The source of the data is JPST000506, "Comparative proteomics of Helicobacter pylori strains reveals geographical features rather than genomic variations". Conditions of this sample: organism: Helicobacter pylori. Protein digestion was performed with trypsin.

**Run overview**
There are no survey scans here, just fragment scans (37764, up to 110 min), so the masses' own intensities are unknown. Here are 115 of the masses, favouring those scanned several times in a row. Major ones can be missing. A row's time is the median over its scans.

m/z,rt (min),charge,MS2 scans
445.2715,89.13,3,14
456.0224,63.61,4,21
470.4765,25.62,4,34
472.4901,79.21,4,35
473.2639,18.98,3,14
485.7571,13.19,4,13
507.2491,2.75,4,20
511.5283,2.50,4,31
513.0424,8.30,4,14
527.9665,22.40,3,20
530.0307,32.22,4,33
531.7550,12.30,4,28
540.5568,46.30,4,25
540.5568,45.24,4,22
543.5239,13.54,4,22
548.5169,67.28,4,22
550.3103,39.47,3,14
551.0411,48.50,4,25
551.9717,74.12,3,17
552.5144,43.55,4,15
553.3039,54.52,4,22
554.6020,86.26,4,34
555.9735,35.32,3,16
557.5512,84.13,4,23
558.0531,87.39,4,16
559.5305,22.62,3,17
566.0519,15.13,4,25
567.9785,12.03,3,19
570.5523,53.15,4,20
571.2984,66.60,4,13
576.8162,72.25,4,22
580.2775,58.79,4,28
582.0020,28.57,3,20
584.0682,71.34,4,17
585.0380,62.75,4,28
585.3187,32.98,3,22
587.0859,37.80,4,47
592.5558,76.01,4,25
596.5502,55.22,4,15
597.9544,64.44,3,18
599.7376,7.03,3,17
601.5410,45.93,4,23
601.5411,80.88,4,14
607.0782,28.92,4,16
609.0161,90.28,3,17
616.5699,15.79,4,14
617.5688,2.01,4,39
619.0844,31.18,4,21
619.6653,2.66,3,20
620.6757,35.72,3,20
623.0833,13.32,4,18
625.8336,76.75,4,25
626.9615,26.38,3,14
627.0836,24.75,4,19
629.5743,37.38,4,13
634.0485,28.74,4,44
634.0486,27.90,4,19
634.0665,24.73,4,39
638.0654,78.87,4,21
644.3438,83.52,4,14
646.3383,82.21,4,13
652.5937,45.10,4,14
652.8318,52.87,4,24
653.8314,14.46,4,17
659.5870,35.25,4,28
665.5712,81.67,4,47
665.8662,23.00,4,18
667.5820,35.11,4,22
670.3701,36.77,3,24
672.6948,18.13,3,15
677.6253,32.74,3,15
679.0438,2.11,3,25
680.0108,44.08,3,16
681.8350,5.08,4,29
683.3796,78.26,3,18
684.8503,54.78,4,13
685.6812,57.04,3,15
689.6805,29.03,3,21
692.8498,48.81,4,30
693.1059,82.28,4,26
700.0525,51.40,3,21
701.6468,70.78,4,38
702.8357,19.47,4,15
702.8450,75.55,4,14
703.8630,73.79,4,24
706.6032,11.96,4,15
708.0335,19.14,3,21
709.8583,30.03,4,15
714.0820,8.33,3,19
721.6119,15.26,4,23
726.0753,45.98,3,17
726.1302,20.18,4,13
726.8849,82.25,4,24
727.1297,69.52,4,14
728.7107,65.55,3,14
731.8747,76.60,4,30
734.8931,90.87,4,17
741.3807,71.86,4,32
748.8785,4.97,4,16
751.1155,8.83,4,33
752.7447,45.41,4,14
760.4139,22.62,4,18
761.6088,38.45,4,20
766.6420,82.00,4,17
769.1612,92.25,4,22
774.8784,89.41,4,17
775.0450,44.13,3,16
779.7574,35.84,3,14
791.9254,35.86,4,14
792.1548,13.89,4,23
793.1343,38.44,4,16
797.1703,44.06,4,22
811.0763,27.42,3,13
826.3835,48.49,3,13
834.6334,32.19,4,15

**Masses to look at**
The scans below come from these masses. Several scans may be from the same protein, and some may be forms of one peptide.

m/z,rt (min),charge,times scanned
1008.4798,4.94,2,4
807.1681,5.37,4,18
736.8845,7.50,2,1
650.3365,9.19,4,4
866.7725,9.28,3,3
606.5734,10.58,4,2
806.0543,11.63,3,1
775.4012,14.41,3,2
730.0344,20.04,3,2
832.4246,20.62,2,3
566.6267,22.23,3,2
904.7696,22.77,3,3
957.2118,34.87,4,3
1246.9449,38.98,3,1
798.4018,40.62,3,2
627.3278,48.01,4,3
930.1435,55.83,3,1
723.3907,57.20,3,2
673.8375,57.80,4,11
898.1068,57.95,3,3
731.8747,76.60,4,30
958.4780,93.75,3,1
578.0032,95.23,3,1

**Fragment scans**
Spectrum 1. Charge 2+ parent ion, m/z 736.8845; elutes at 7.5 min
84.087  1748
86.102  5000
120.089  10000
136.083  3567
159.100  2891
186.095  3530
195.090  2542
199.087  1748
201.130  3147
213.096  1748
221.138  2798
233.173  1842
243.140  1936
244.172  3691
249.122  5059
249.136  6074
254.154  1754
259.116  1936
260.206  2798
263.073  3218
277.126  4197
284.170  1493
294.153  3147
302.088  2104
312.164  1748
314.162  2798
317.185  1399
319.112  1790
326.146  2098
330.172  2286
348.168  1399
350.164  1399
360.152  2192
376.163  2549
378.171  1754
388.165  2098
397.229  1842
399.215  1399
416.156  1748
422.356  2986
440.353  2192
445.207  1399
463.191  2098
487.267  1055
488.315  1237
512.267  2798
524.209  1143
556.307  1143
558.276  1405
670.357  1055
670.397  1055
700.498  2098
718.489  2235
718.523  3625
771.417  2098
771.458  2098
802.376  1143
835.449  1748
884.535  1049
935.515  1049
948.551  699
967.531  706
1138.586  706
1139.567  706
Assignment: FETFISIM(ox)DILK (very likely)
Protein: Biopolymer transport protein ExbD (exbD, A0A1Q2QV09)
Ions assigned: 249.122 is a2, 360.152 is b3-18, 378.171 is b3, 488.315 is y4, 771.458 is y7-64, 835.449 is y7, 948.551 is y8

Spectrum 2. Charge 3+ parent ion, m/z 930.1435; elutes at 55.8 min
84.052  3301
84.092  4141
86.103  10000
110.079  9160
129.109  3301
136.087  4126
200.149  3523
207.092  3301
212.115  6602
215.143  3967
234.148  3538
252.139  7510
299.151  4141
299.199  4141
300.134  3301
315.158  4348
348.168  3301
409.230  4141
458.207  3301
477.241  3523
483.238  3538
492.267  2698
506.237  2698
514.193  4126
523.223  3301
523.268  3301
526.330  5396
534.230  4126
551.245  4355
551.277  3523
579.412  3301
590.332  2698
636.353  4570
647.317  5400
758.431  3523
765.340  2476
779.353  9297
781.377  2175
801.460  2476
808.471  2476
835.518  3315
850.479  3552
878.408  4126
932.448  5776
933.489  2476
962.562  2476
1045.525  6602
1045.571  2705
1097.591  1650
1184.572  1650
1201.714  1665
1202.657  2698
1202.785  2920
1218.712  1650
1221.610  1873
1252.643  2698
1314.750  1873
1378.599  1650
Assignment: no peptide assigned

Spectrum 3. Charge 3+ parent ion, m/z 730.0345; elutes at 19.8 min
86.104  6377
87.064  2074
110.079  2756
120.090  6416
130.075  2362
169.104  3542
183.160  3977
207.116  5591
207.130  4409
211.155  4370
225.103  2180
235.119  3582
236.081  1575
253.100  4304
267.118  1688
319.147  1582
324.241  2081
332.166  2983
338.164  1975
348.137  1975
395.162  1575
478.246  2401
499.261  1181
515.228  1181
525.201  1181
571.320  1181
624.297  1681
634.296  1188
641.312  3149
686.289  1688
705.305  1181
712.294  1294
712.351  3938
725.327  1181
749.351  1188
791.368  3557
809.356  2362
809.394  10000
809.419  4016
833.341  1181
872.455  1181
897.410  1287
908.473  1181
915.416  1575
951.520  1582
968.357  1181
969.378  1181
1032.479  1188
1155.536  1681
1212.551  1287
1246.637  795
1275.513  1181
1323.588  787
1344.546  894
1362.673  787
Assignment: SFIPLITGFGC(cam)SVPAYMATR (very likely)
Protein: Ferrous iron transport protein B (feoB, A0A7K1P232)
Ions assigned: 130.075 is y2-17(2+), 207.116 is a2, 478.246 is y4, 641.312 is y5, 712.351 is y6, 809.394 is y7, 908.473 is y8, 1155.536 is y10, 1212.551 is y11

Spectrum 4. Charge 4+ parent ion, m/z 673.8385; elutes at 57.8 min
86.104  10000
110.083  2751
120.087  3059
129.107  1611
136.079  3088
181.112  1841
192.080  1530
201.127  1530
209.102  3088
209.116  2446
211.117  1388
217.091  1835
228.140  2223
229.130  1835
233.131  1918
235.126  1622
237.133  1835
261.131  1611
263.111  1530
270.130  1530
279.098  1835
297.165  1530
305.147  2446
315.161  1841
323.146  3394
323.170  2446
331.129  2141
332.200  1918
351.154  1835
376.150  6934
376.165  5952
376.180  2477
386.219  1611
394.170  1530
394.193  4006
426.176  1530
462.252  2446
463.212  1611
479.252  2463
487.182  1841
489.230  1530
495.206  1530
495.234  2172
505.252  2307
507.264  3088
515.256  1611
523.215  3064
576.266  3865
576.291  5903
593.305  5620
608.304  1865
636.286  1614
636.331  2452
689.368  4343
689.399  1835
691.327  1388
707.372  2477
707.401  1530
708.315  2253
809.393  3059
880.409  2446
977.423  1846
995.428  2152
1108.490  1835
Assignment: AHNALSLIEPYDFIIDATDNFNAK (very likely)
Protein: HesA/MoeB/ThiF family protein (F7218_04665, A0A7K1P0N7)
Ions assigned: 181.112 is a2, 201.127 is y2-17, 209.102 is b2, 315.161 is y3-17, 323.146 is b3, 376.150 is int PYD, 376.180 is b4-18, 479.252 is y4, 507.264 is b5, 523.215 is int PYDF, 576.266 is y5-17, 576.291 is b6-18, 593.305 is y5, 689.368 is b7-18, 707.372 is b7, 708.315 is y6, 809.393 is y7, 880.409 is y8, 977.423 is y9-18, 995.428 is y9

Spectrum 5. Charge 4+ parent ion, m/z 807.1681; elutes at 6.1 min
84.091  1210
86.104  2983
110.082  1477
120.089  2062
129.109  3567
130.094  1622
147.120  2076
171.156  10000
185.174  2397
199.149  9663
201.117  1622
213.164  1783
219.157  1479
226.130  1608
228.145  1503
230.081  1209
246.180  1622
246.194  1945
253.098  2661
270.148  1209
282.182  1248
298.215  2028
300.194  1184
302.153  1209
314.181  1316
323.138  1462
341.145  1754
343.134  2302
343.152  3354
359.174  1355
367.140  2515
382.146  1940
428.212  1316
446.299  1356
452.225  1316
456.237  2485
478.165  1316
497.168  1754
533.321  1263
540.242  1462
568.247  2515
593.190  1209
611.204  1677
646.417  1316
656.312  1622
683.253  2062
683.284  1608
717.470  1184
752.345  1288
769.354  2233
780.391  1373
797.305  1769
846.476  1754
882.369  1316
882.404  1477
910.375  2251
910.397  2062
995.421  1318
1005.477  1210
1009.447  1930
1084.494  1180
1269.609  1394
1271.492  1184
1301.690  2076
Assignment: VVVISVDEHDNIFVDDKPMNLEALSTVVK (very likely)
Protein: a variant or close relative of Biopolymer transport protein ExbD (exbD, A0A1Q2QV09)
Ions assigned: 246.180 is y2, 298.215 is b3, 446.299 is y4, 533.321 is y5, 646.417 is y6, 846.476 is y8, 1301.690 is y12

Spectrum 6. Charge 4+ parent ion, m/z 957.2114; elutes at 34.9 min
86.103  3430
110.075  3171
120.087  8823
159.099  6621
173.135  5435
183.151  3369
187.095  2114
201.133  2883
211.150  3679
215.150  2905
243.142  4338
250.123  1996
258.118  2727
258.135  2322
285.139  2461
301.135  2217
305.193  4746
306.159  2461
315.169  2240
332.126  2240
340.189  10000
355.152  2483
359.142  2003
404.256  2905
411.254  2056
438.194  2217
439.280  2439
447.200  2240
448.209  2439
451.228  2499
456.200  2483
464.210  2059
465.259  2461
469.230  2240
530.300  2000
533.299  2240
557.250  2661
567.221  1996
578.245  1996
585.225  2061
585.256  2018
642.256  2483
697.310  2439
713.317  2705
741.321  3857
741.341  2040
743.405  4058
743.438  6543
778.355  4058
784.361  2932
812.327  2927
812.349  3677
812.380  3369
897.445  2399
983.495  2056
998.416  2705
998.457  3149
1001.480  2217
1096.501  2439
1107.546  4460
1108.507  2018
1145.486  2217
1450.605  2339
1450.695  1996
Assignment: SINYYHFNGSLTAPPC(cam)TEGVAWFVIEEPLEVSAK (toss-up)
Protein: carbonic anhydrase (cah, A0AAD1G3M6), if the peptide is right
Ions assigned: 110.075 is imm. H, 315.169 is b3, 404.256 is y4, 533.299 is y5, 743.438 is y7, 778.355 is b6, 1096.501 is b9, 1450.695 is b13-18

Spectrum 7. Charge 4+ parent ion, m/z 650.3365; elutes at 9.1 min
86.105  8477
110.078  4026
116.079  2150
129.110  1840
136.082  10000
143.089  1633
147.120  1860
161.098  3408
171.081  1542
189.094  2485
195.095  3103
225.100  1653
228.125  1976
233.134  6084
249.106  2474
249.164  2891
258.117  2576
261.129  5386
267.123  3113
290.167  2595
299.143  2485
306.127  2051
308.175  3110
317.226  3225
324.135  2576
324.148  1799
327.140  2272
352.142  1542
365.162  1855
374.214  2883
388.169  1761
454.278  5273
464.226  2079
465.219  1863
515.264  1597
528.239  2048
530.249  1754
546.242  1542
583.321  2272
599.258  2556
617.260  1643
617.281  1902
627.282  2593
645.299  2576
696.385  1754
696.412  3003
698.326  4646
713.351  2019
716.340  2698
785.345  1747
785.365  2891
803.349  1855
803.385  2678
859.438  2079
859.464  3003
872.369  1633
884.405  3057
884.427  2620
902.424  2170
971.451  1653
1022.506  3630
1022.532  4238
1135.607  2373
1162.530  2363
Assignment: TSSVAYSHASVPYLLYYLEHGLK (very likely)
Protein: a variant or close relative of Alanine dehydrogenase 1 (B0X41_01790, A0AB36KHG9)
Ions assigned: 454.278 is y4, 583.321 is y5, 696.412 is y6, 859.464 is y7, 1022.532 is y8, 1135.607 is y9

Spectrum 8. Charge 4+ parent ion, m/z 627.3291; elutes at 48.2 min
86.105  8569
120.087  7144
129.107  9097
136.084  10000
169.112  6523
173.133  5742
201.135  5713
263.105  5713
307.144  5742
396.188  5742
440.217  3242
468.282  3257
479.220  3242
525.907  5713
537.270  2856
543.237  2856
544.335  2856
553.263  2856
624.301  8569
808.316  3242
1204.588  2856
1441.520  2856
Assignment: EAQEYGIGLGSVYLAKM(ox)YLEKK (toss-up)
Protein: beta-lactamase (hp0519, A5JGB4), if the peptide is right
Ions assigned: 1204.588 is b12

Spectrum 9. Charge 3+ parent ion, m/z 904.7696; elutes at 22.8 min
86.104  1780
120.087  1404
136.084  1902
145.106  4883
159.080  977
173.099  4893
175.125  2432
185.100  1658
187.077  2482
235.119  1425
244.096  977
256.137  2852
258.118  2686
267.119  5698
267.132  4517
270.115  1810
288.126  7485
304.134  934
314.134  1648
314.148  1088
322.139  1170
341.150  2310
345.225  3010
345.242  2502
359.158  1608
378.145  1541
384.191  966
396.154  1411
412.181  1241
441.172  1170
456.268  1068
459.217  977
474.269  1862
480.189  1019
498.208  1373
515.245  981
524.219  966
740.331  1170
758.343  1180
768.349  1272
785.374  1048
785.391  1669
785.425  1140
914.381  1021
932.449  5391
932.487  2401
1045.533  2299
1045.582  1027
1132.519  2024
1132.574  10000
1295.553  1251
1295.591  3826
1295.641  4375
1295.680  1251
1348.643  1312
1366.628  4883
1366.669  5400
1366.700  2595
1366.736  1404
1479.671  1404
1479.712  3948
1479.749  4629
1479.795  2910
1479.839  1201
Assignment: (pyro)-QTQGIVNEIAKIGTTFNADMSSFEK (long shot)
Protein: LeoA protein (leoA, A0A7G1HMV8), if the peptide is right
Ions assigned: 341.150 is b3, 914.381 is y8

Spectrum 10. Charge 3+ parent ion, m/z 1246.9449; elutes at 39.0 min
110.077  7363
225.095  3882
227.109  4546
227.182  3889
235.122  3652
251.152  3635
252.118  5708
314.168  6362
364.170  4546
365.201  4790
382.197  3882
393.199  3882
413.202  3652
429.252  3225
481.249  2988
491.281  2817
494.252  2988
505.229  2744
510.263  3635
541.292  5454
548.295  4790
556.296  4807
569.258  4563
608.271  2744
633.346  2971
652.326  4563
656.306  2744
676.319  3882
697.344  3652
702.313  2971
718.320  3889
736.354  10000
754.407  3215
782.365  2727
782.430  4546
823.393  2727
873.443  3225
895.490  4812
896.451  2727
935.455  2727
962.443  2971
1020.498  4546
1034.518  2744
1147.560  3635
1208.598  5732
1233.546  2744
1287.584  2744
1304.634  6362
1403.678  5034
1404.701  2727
Assignment: VVGFGANHLIEAIELEDHPFFVGVQFHPEFTSR (toss-up)
Protein: a variant or close relative of CTP synthase (pyrG, O25116), if the peptide is right
Ions assigned: 510.263 is y4, 736.354 is y6, 782.430 is b15(2+), 895.490 is b9, 1020.498 is y8, 1304.634 is y11

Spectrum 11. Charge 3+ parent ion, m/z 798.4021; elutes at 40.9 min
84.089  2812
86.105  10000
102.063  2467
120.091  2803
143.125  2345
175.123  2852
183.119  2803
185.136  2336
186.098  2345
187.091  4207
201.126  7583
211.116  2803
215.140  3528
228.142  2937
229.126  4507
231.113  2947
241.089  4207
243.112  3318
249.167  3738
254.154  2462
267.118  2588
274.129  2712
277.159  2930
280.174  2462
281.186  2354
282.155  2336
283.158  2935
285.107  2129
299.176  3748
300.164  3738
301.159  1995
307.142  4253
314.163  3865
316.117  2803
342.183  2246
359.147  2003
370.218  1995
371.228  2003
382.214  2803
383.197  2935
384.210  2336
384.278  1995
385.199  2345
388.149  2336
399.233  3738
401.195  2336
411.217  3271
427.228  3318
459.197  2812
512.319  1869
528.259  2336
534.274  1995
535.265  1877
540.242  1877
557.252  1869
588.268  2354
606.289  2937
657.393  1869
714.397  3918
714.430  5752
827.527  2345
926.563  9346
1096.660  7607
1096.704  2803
Assignment: none found

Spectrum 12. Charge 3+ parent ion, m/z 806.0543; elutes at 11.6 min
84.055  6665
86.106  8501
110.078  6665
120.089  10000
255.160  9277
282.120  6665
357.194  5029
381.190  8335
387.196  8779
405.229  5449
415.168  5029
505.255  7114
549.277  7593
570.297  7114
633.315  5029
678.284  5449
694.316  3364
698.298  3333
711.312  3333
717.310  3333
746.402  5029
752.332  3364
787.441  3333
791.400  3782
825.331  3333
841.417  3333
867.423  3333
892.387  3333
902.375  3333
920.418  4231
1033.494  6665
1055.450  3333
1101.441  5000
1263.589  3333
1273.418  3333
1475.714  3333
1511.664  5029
Assignment: not identified

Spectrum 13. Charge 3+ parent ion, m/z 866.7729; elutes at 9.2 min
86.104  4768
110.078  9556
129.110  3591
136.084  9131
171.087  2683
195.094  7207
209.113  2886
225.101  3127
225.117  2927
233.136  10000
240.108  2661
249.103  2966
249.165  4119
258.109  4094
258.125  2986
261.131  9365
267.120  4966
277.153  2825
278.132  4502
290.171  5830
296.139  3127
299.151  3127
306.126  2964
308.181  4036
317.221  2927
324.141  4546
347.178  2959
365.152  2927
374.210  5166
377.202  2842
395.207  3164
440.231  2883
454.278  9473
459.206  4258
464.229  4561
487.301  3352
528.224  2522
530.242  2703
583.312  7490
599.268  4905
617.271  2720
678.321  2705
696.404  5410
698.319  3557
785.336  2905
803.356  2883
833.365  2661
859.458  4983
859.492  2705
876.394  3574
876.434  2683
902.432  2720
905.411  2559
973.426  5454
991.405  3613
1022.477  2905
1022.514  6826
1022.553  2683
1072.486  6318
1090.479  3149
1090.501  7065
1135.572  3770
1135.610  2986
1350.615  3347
Same neutral mass as scan 7, in a different charge state and at about the same time. Shared peaks include that scan's y4, y5, y6, y7, y8 and y9.
Assignment: TSSVAYSHASVPYLLYYLEHGLK (very likely)
Protein: a variant or close relative of Alanine dehydrogenase 1 (B0X41_01790, A0AB36KHG9)
Ions assigned: 258.109 is b3-18, 317.221 is y3, 454.278 is y4, 583.312 is y5, 696.404 is y6, 833.365 is b8, 859.458 is y7, 973.426 is b10-18, 1022.514 is y8, 1072.486 is b11-18, 1090.501 is b11, 1135.610 is y9, 1350.615 is b13

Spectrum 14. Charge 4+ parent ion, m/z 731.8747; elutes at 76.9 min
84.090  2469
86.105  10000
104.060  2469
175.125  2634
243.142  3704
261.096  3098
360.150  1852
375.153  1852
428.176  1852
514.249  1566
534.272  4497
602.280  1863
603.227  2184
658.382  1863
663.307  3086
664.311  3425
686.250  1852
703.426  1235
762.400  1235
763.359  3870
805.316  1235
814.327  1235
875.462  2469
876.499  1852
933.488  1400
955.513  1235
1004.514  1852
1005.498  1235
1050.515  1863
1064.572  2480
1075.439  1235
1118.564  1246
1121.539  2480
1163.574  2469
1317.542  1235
Assignment: KLDTLSYNDALIGDIEVMDDTAISLAK (toss-up)
Protein: Uridylate kinase (pyrH, P56106), if the peptide is right
Ions assigned: 658.382 is b6, 703.426 is y7, 933.488 is y9, 1050.515 is b9, 1121.539 is b10

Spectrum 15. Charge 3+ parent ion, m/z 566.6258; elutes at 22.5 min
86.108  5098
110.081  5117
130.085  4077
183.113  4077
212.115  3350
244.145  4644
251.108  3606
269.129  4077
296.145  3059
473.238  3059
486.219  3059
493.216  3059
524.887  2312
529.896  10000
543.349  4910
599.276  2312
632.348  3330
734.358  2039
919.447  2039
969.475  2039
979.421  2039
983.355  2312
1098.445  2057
Assignment: RDYDADSRFAQIIK (toss-up)
Protein: a variant or close relative of NAD(P)H-flavin oxidoreductase (frp, A0A377RLW7), if the peptide is right
Ions assigned: 130.085 is y1-17, 599.276 is b10(2+), 632.348 is y11(2+), 979.421 is b8

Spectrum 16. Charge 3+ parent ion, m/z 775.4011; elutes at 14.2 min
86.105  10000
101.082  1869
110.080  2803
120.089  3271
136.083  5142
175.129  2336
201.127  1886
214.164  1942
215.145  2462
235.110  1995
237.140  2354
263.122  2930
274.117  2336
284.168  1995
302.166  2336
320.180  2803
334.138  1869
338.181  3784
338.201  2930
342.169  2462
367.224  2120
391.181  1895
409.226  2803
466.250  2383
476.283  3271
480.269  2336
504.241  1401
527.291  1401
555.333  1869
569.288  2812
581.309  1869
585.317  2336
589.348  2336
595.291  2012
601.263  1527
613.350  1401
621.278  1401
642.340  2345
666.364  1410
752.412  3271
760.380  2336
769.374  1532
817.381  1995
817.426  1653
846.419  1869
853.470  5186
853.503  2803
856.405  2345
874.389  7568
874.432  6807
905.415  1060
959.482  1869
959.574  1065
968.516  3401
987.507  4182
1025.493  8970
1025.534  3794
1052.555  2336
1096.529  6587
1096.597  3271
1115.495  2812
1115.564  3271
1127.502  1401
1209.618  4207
Assignment: SLHAGFFGGIQLAGDTYISTLR (likely)
Ions assigned: 201.127 is b2, 338.181 is b3, 409.226 is b4, 466.250 is b5, 476.283 is y4, 595.291 is b6-18, 760.380 is b7, 853.470 is y7, 856.405 is b9-18, 874.432 is b9, 959.482 is b19-18(2+), 968.516 is y8, 987.507 is b10, 1025.534 is y9, 1115.564 is b11

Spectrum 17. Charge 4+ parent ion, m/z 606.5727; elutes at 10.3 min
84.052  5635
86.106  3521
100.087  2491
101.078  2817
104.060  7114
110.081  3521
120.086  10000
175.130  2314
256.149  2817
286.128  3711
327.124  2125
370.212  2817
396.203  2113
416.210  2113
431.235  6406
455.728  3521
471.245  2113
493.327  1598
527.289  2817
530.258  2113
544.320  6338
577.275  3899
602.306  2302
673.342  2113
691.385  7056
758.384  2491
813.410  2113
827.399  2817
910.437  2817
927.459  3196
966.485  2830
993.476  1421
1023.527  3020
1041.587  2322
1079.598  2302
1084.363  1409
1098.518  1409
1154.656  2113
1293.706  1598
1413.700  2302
Assignment: ATMPDNLHLHTLLFQFLQQR (very likely)
Protein: Glycosyltransferase family 4 protein (RGC53_03730, A0AAW8XEY9)
Ions assigned: 431.235 is y3, 527.289 is y4-17, 544.320 is y4, 602.306 is p-17(4+), 691.385 is y5, 993.476 is b9, 1079.598 is y8, 1293.706 is y10

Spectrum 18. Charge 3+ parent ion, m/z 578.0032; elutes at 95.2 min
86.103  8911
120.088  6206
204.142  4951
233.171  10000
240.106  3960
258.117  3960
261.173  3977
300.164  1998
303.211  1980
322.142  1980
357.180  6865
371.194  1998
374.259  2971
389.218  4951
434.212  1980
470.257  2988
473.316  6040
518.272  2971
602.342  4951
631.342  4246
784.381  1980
Assignment: IFIQEVVSTLEGLVGK (toss-up)
Protein: Flagellar motor switch protein FliN (fliY, A0AAE7TS21), if the peptide is right
Ions assigned: 473.316 is y5, 602.342 is y6, 631.342 is b5

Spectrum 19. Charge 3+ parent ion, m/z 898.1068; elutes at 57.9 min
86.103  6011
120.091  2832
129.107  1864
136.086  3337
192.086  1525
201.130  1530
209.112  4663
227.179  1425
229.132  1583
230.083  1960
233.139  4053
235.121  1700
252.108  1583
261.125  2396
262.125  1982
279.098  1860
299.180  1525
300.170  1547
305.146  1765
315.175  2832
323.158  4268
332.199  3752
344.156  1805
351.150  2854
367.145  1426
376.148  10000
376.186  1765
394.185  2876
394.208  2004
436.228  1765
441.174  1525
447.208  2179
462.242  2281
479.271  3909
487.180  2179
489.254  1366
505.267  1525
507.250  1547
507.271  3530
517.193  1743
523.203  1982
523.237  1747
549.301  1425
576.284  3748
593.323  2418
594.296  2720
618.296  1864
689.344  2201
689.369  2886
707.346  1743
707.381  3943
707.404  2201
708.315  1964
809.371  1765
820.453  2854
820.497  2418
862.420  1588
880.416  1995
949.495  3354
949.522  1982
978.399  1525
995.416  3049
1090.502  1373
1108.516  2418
The same neutral mass as scan 4, in a different charge state and at about the same time. The peaks in common include scan 4's b5, b7 and y8.
Assignment: AHNALSLIEPYDFIIDATDNFNAK (very likely)
Protein: HesA/MoeB/ThiF family protein (F7218_04665, A0A7K1P0N7)
Ions assigned: 332.199 is y3, 376.148 is int PYD, 376.186 is int DFI, 394.185 is b4, 436.228 is int HNAL, 462.242 is y4-17, 479.271 is a5, 489.254 is b5-18, 507.271 is b5, 576.284 is b6-18, 594.296 is b6, 689.369 is b7-18, 707.381 is b7, 809.371 is y7, 820.453 is b8, 862.420 is y8-18, 880.416 is y8, 949.522 is b9, 978.399 is y9-17, 1090.502 is y10-18, 1108.516 is y10

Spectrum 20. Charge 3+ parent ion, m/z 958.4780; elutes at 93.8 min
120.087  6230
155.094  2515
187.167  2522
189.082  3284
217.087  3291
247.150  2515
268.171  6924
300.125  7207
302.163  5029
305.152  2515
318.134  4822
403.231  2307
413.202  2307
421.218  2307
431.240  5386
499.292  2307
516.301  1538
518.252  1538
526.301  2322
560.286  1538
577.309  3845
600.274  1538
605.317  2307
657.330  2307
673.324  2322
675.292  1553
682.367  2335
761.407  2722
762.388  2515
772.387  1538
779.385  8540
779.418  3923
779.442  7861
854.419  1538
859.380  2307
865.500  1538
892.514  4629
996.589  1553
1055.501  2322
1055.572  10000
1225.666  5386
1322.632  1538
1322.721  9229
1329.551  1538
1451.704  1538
Assignment: SETILEEGMVFSVEPGIYIPGFFGVR (very likely)
Protein: Aminopeptidase HP_1037 (HP_1037, O25681)
Ions assigned: 300.125 is b3-18, 318.134 is b3, 413.202 is b4-18, 682.367 is y6, 762.388 is y7-17, 779.418 is y7, 892.514 is y8, 1055.572 is y9, 1225.666 is y11, 1322.721 is y12

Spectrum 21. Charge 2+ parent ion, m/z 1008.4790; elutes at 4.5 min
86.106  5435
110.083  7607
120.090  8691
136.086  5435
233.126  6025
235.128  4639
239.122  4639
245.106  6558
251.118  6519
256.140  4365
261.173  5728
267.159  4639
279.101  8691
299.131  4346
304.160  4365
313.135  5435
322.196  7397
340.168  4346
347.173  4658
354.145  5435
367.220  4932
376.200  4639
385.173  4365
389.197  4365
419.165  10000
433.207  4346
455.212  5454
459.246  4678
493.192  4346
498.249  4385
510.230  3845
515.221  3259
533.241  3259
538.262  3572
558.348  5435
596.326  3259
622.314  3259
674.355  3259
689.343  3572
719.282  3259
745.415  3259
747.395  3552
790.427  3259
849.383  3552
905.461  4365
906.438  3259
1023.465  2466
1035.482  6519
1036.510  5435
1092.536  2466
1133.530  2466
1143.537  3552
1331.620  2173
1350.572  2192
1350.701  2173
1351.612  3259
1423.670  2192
Assignment: unknown

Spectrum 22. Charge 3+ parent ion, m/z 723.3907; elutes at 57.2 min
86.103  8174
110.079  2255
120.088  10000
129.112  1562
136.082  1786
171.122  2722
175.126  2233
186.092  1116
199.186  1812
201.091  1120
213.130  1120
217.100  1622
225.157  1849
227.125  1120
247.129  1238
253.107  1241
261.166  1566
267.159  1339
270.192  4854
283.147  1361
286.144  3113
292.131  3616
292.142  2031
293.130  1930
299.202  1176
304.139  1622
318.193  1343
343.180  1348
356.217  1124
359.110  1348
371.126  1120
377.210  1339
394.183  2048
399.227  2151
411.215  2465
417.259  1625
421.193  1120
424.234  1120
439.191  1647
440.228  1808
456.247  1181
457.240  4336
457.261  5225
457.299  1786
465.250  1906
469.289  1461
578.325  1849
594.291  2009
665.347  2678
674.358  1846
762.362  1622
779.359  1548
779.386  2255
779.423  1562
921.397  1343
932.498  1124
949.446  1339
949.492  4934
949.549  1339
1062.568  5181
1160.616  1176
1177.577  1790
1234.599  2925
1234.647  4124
Assignment: SGFFIGVILGDIGINAHPNAR (very likely)
Protein: Membrane protein (AA973_01900, A0A1A9H839)
Ions assigned: 129.112 is imm. R, 292.131 is b3, 421.193 is b4-18, 439.191 is b4, 440.228 is y4-17, 465.250 is int GFFI, 665.347 is y6, 674.358 is y13(2+), 762.362 is y7-17, 779.386 is y7, 949.492 is y9, 1062.568 is y10, 1234.647 is y12

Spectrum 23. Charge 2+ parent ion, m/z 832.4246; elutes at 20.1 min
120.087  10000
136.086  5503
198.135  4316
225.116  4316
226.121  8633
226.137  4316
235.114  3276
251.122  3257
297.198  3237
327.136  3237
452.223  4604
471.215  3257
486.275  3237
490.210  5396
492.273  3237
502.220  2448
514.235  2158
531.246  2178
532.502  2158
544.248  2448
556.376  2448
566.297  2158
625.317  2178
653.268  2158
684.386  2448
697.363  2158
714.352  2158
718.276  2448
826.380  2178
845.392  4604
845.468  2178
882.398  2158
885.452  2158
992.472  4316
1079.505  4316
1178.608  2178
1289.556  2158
Assignment: FLPQVSFFGSYIMK (long shot); or FLPQVSFFGSYLMK (long shot)
These differ only by I and L, which have the same mass.
Protein: Lipase (B0X69_02455, A0A4Y4X1Q0), if the peptide is right
Ions assigned for the leading candidate: 486.275 is b4, 992.472 is y8, 1079.505 is y9, 1178.608 is y10

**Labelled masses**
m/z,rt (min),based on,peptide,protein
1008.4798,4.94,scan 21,not assigned,-
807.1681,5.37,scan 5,VVVISVDEHDNIFVDDKPMNLEALSTVVK,a variant or close relative of exbD
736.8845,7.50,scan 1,FETFISIM(ox)DILK,exbD
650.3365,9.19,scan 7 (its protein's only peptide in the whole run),TSSVAYSHASVPYLLYYLEHGLK,a variant or close relative of Alanine dehydrogenase 1 (A0AB36KHG9) (rests on one peptide)
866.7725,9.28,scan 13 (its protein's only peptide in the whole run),TSSVAYSHASVPYLLYYLEHGLK,a variant or close relative of Alanine dehydrogenase 1 (A0AB36KHG9) (rests on one peptide)
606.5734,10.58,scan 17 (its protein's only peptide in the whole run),ATMPDNLHLHTLLFQFLQQR,Glycosyltransferase family 4 protein (A0AAW8XEY9) (rests on one peptide)
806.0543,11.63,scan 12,not assigned,-
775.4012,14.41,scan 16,SLHAGFFGGIQLAGDTYISTLR (uncertain),-
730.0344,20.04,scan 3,SFIPLITGFGC(cam)SVPAYMATR,feoB
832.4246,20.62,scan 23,FLPQVSFFGSYIMK (only a guess),"Lipase (A0A4Y4X1Q0), if the peptide is right"
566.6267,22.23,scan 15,RDYDADSRFAQIIK (uncertain),"a variant or close relative of frp, if the peptide is right"
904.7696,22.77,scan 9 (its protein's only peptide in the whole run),(pyro)-QTQGIVNEIAKIGTTFNADMSSFEK (only a guess),"leoA, if the peptide is right (rests on one peptide)"
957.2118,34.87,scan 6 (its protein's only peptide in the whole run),SINYYHFNGSLTAPPC(cam)TEGVAWFVIEEPLEVSAK (uncertain),"cah, if the peptide is right (rests on one peptide)"
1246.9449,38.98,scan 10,VVGFGANHLIEAIELEDHPFFVGVQFHPEFTSR (uncertain),"a variant or close relative of pyrG, if the peptide is right"
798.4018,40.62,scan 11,not assigned,-
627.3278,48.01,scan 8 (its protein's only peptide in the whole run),EAQEYGIGLGSVYLAKM(ox)YLEKK (uncertain),"beta-lactamase (A5JGB4), if the peptide is right (rests on one peptide)"
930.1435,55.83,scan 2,not assigned,-
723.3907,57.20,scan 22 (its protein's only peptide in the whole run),SGFFIGVILGDIGINAHPNAR,Membrane protein (A0A1A9H839) (rests on one peptide)
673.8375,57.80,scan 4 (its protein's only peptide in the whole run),AHNALSLIEPYDFIIDATDNFNAK,HesA/MoeB/ThiF family protein (A0A7K1P0N7) (rests on one peptide)
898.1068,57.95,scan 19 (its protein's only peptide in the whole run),AHNALSLIEPYDFIIDATDNFNAK,HesA/MoeB/ThiF family protein (A0A7K1P0N7) (rests on one peptide)
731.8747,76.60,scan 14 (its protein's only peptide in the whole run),KLDTLSYNDALIGDIEVMDDTAISLAK (uncertain),"pyrH, if the peptide is right (rests on one peptide)"
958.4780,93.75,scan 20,SETILEEGMVFSVEPGIYIPGFFGVR,HP_1037
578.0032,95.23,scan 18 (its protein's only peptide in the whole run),IFIQEVVSTLEGLVGK (uncertain),"fliY, if the peptide is right (rests on one peptide)"

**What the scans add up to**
- Scans 1 and 5: 2 peptides of Biopolymer transport protein ExbD (exbD, A0A1Q2QV09) or of its close relatives.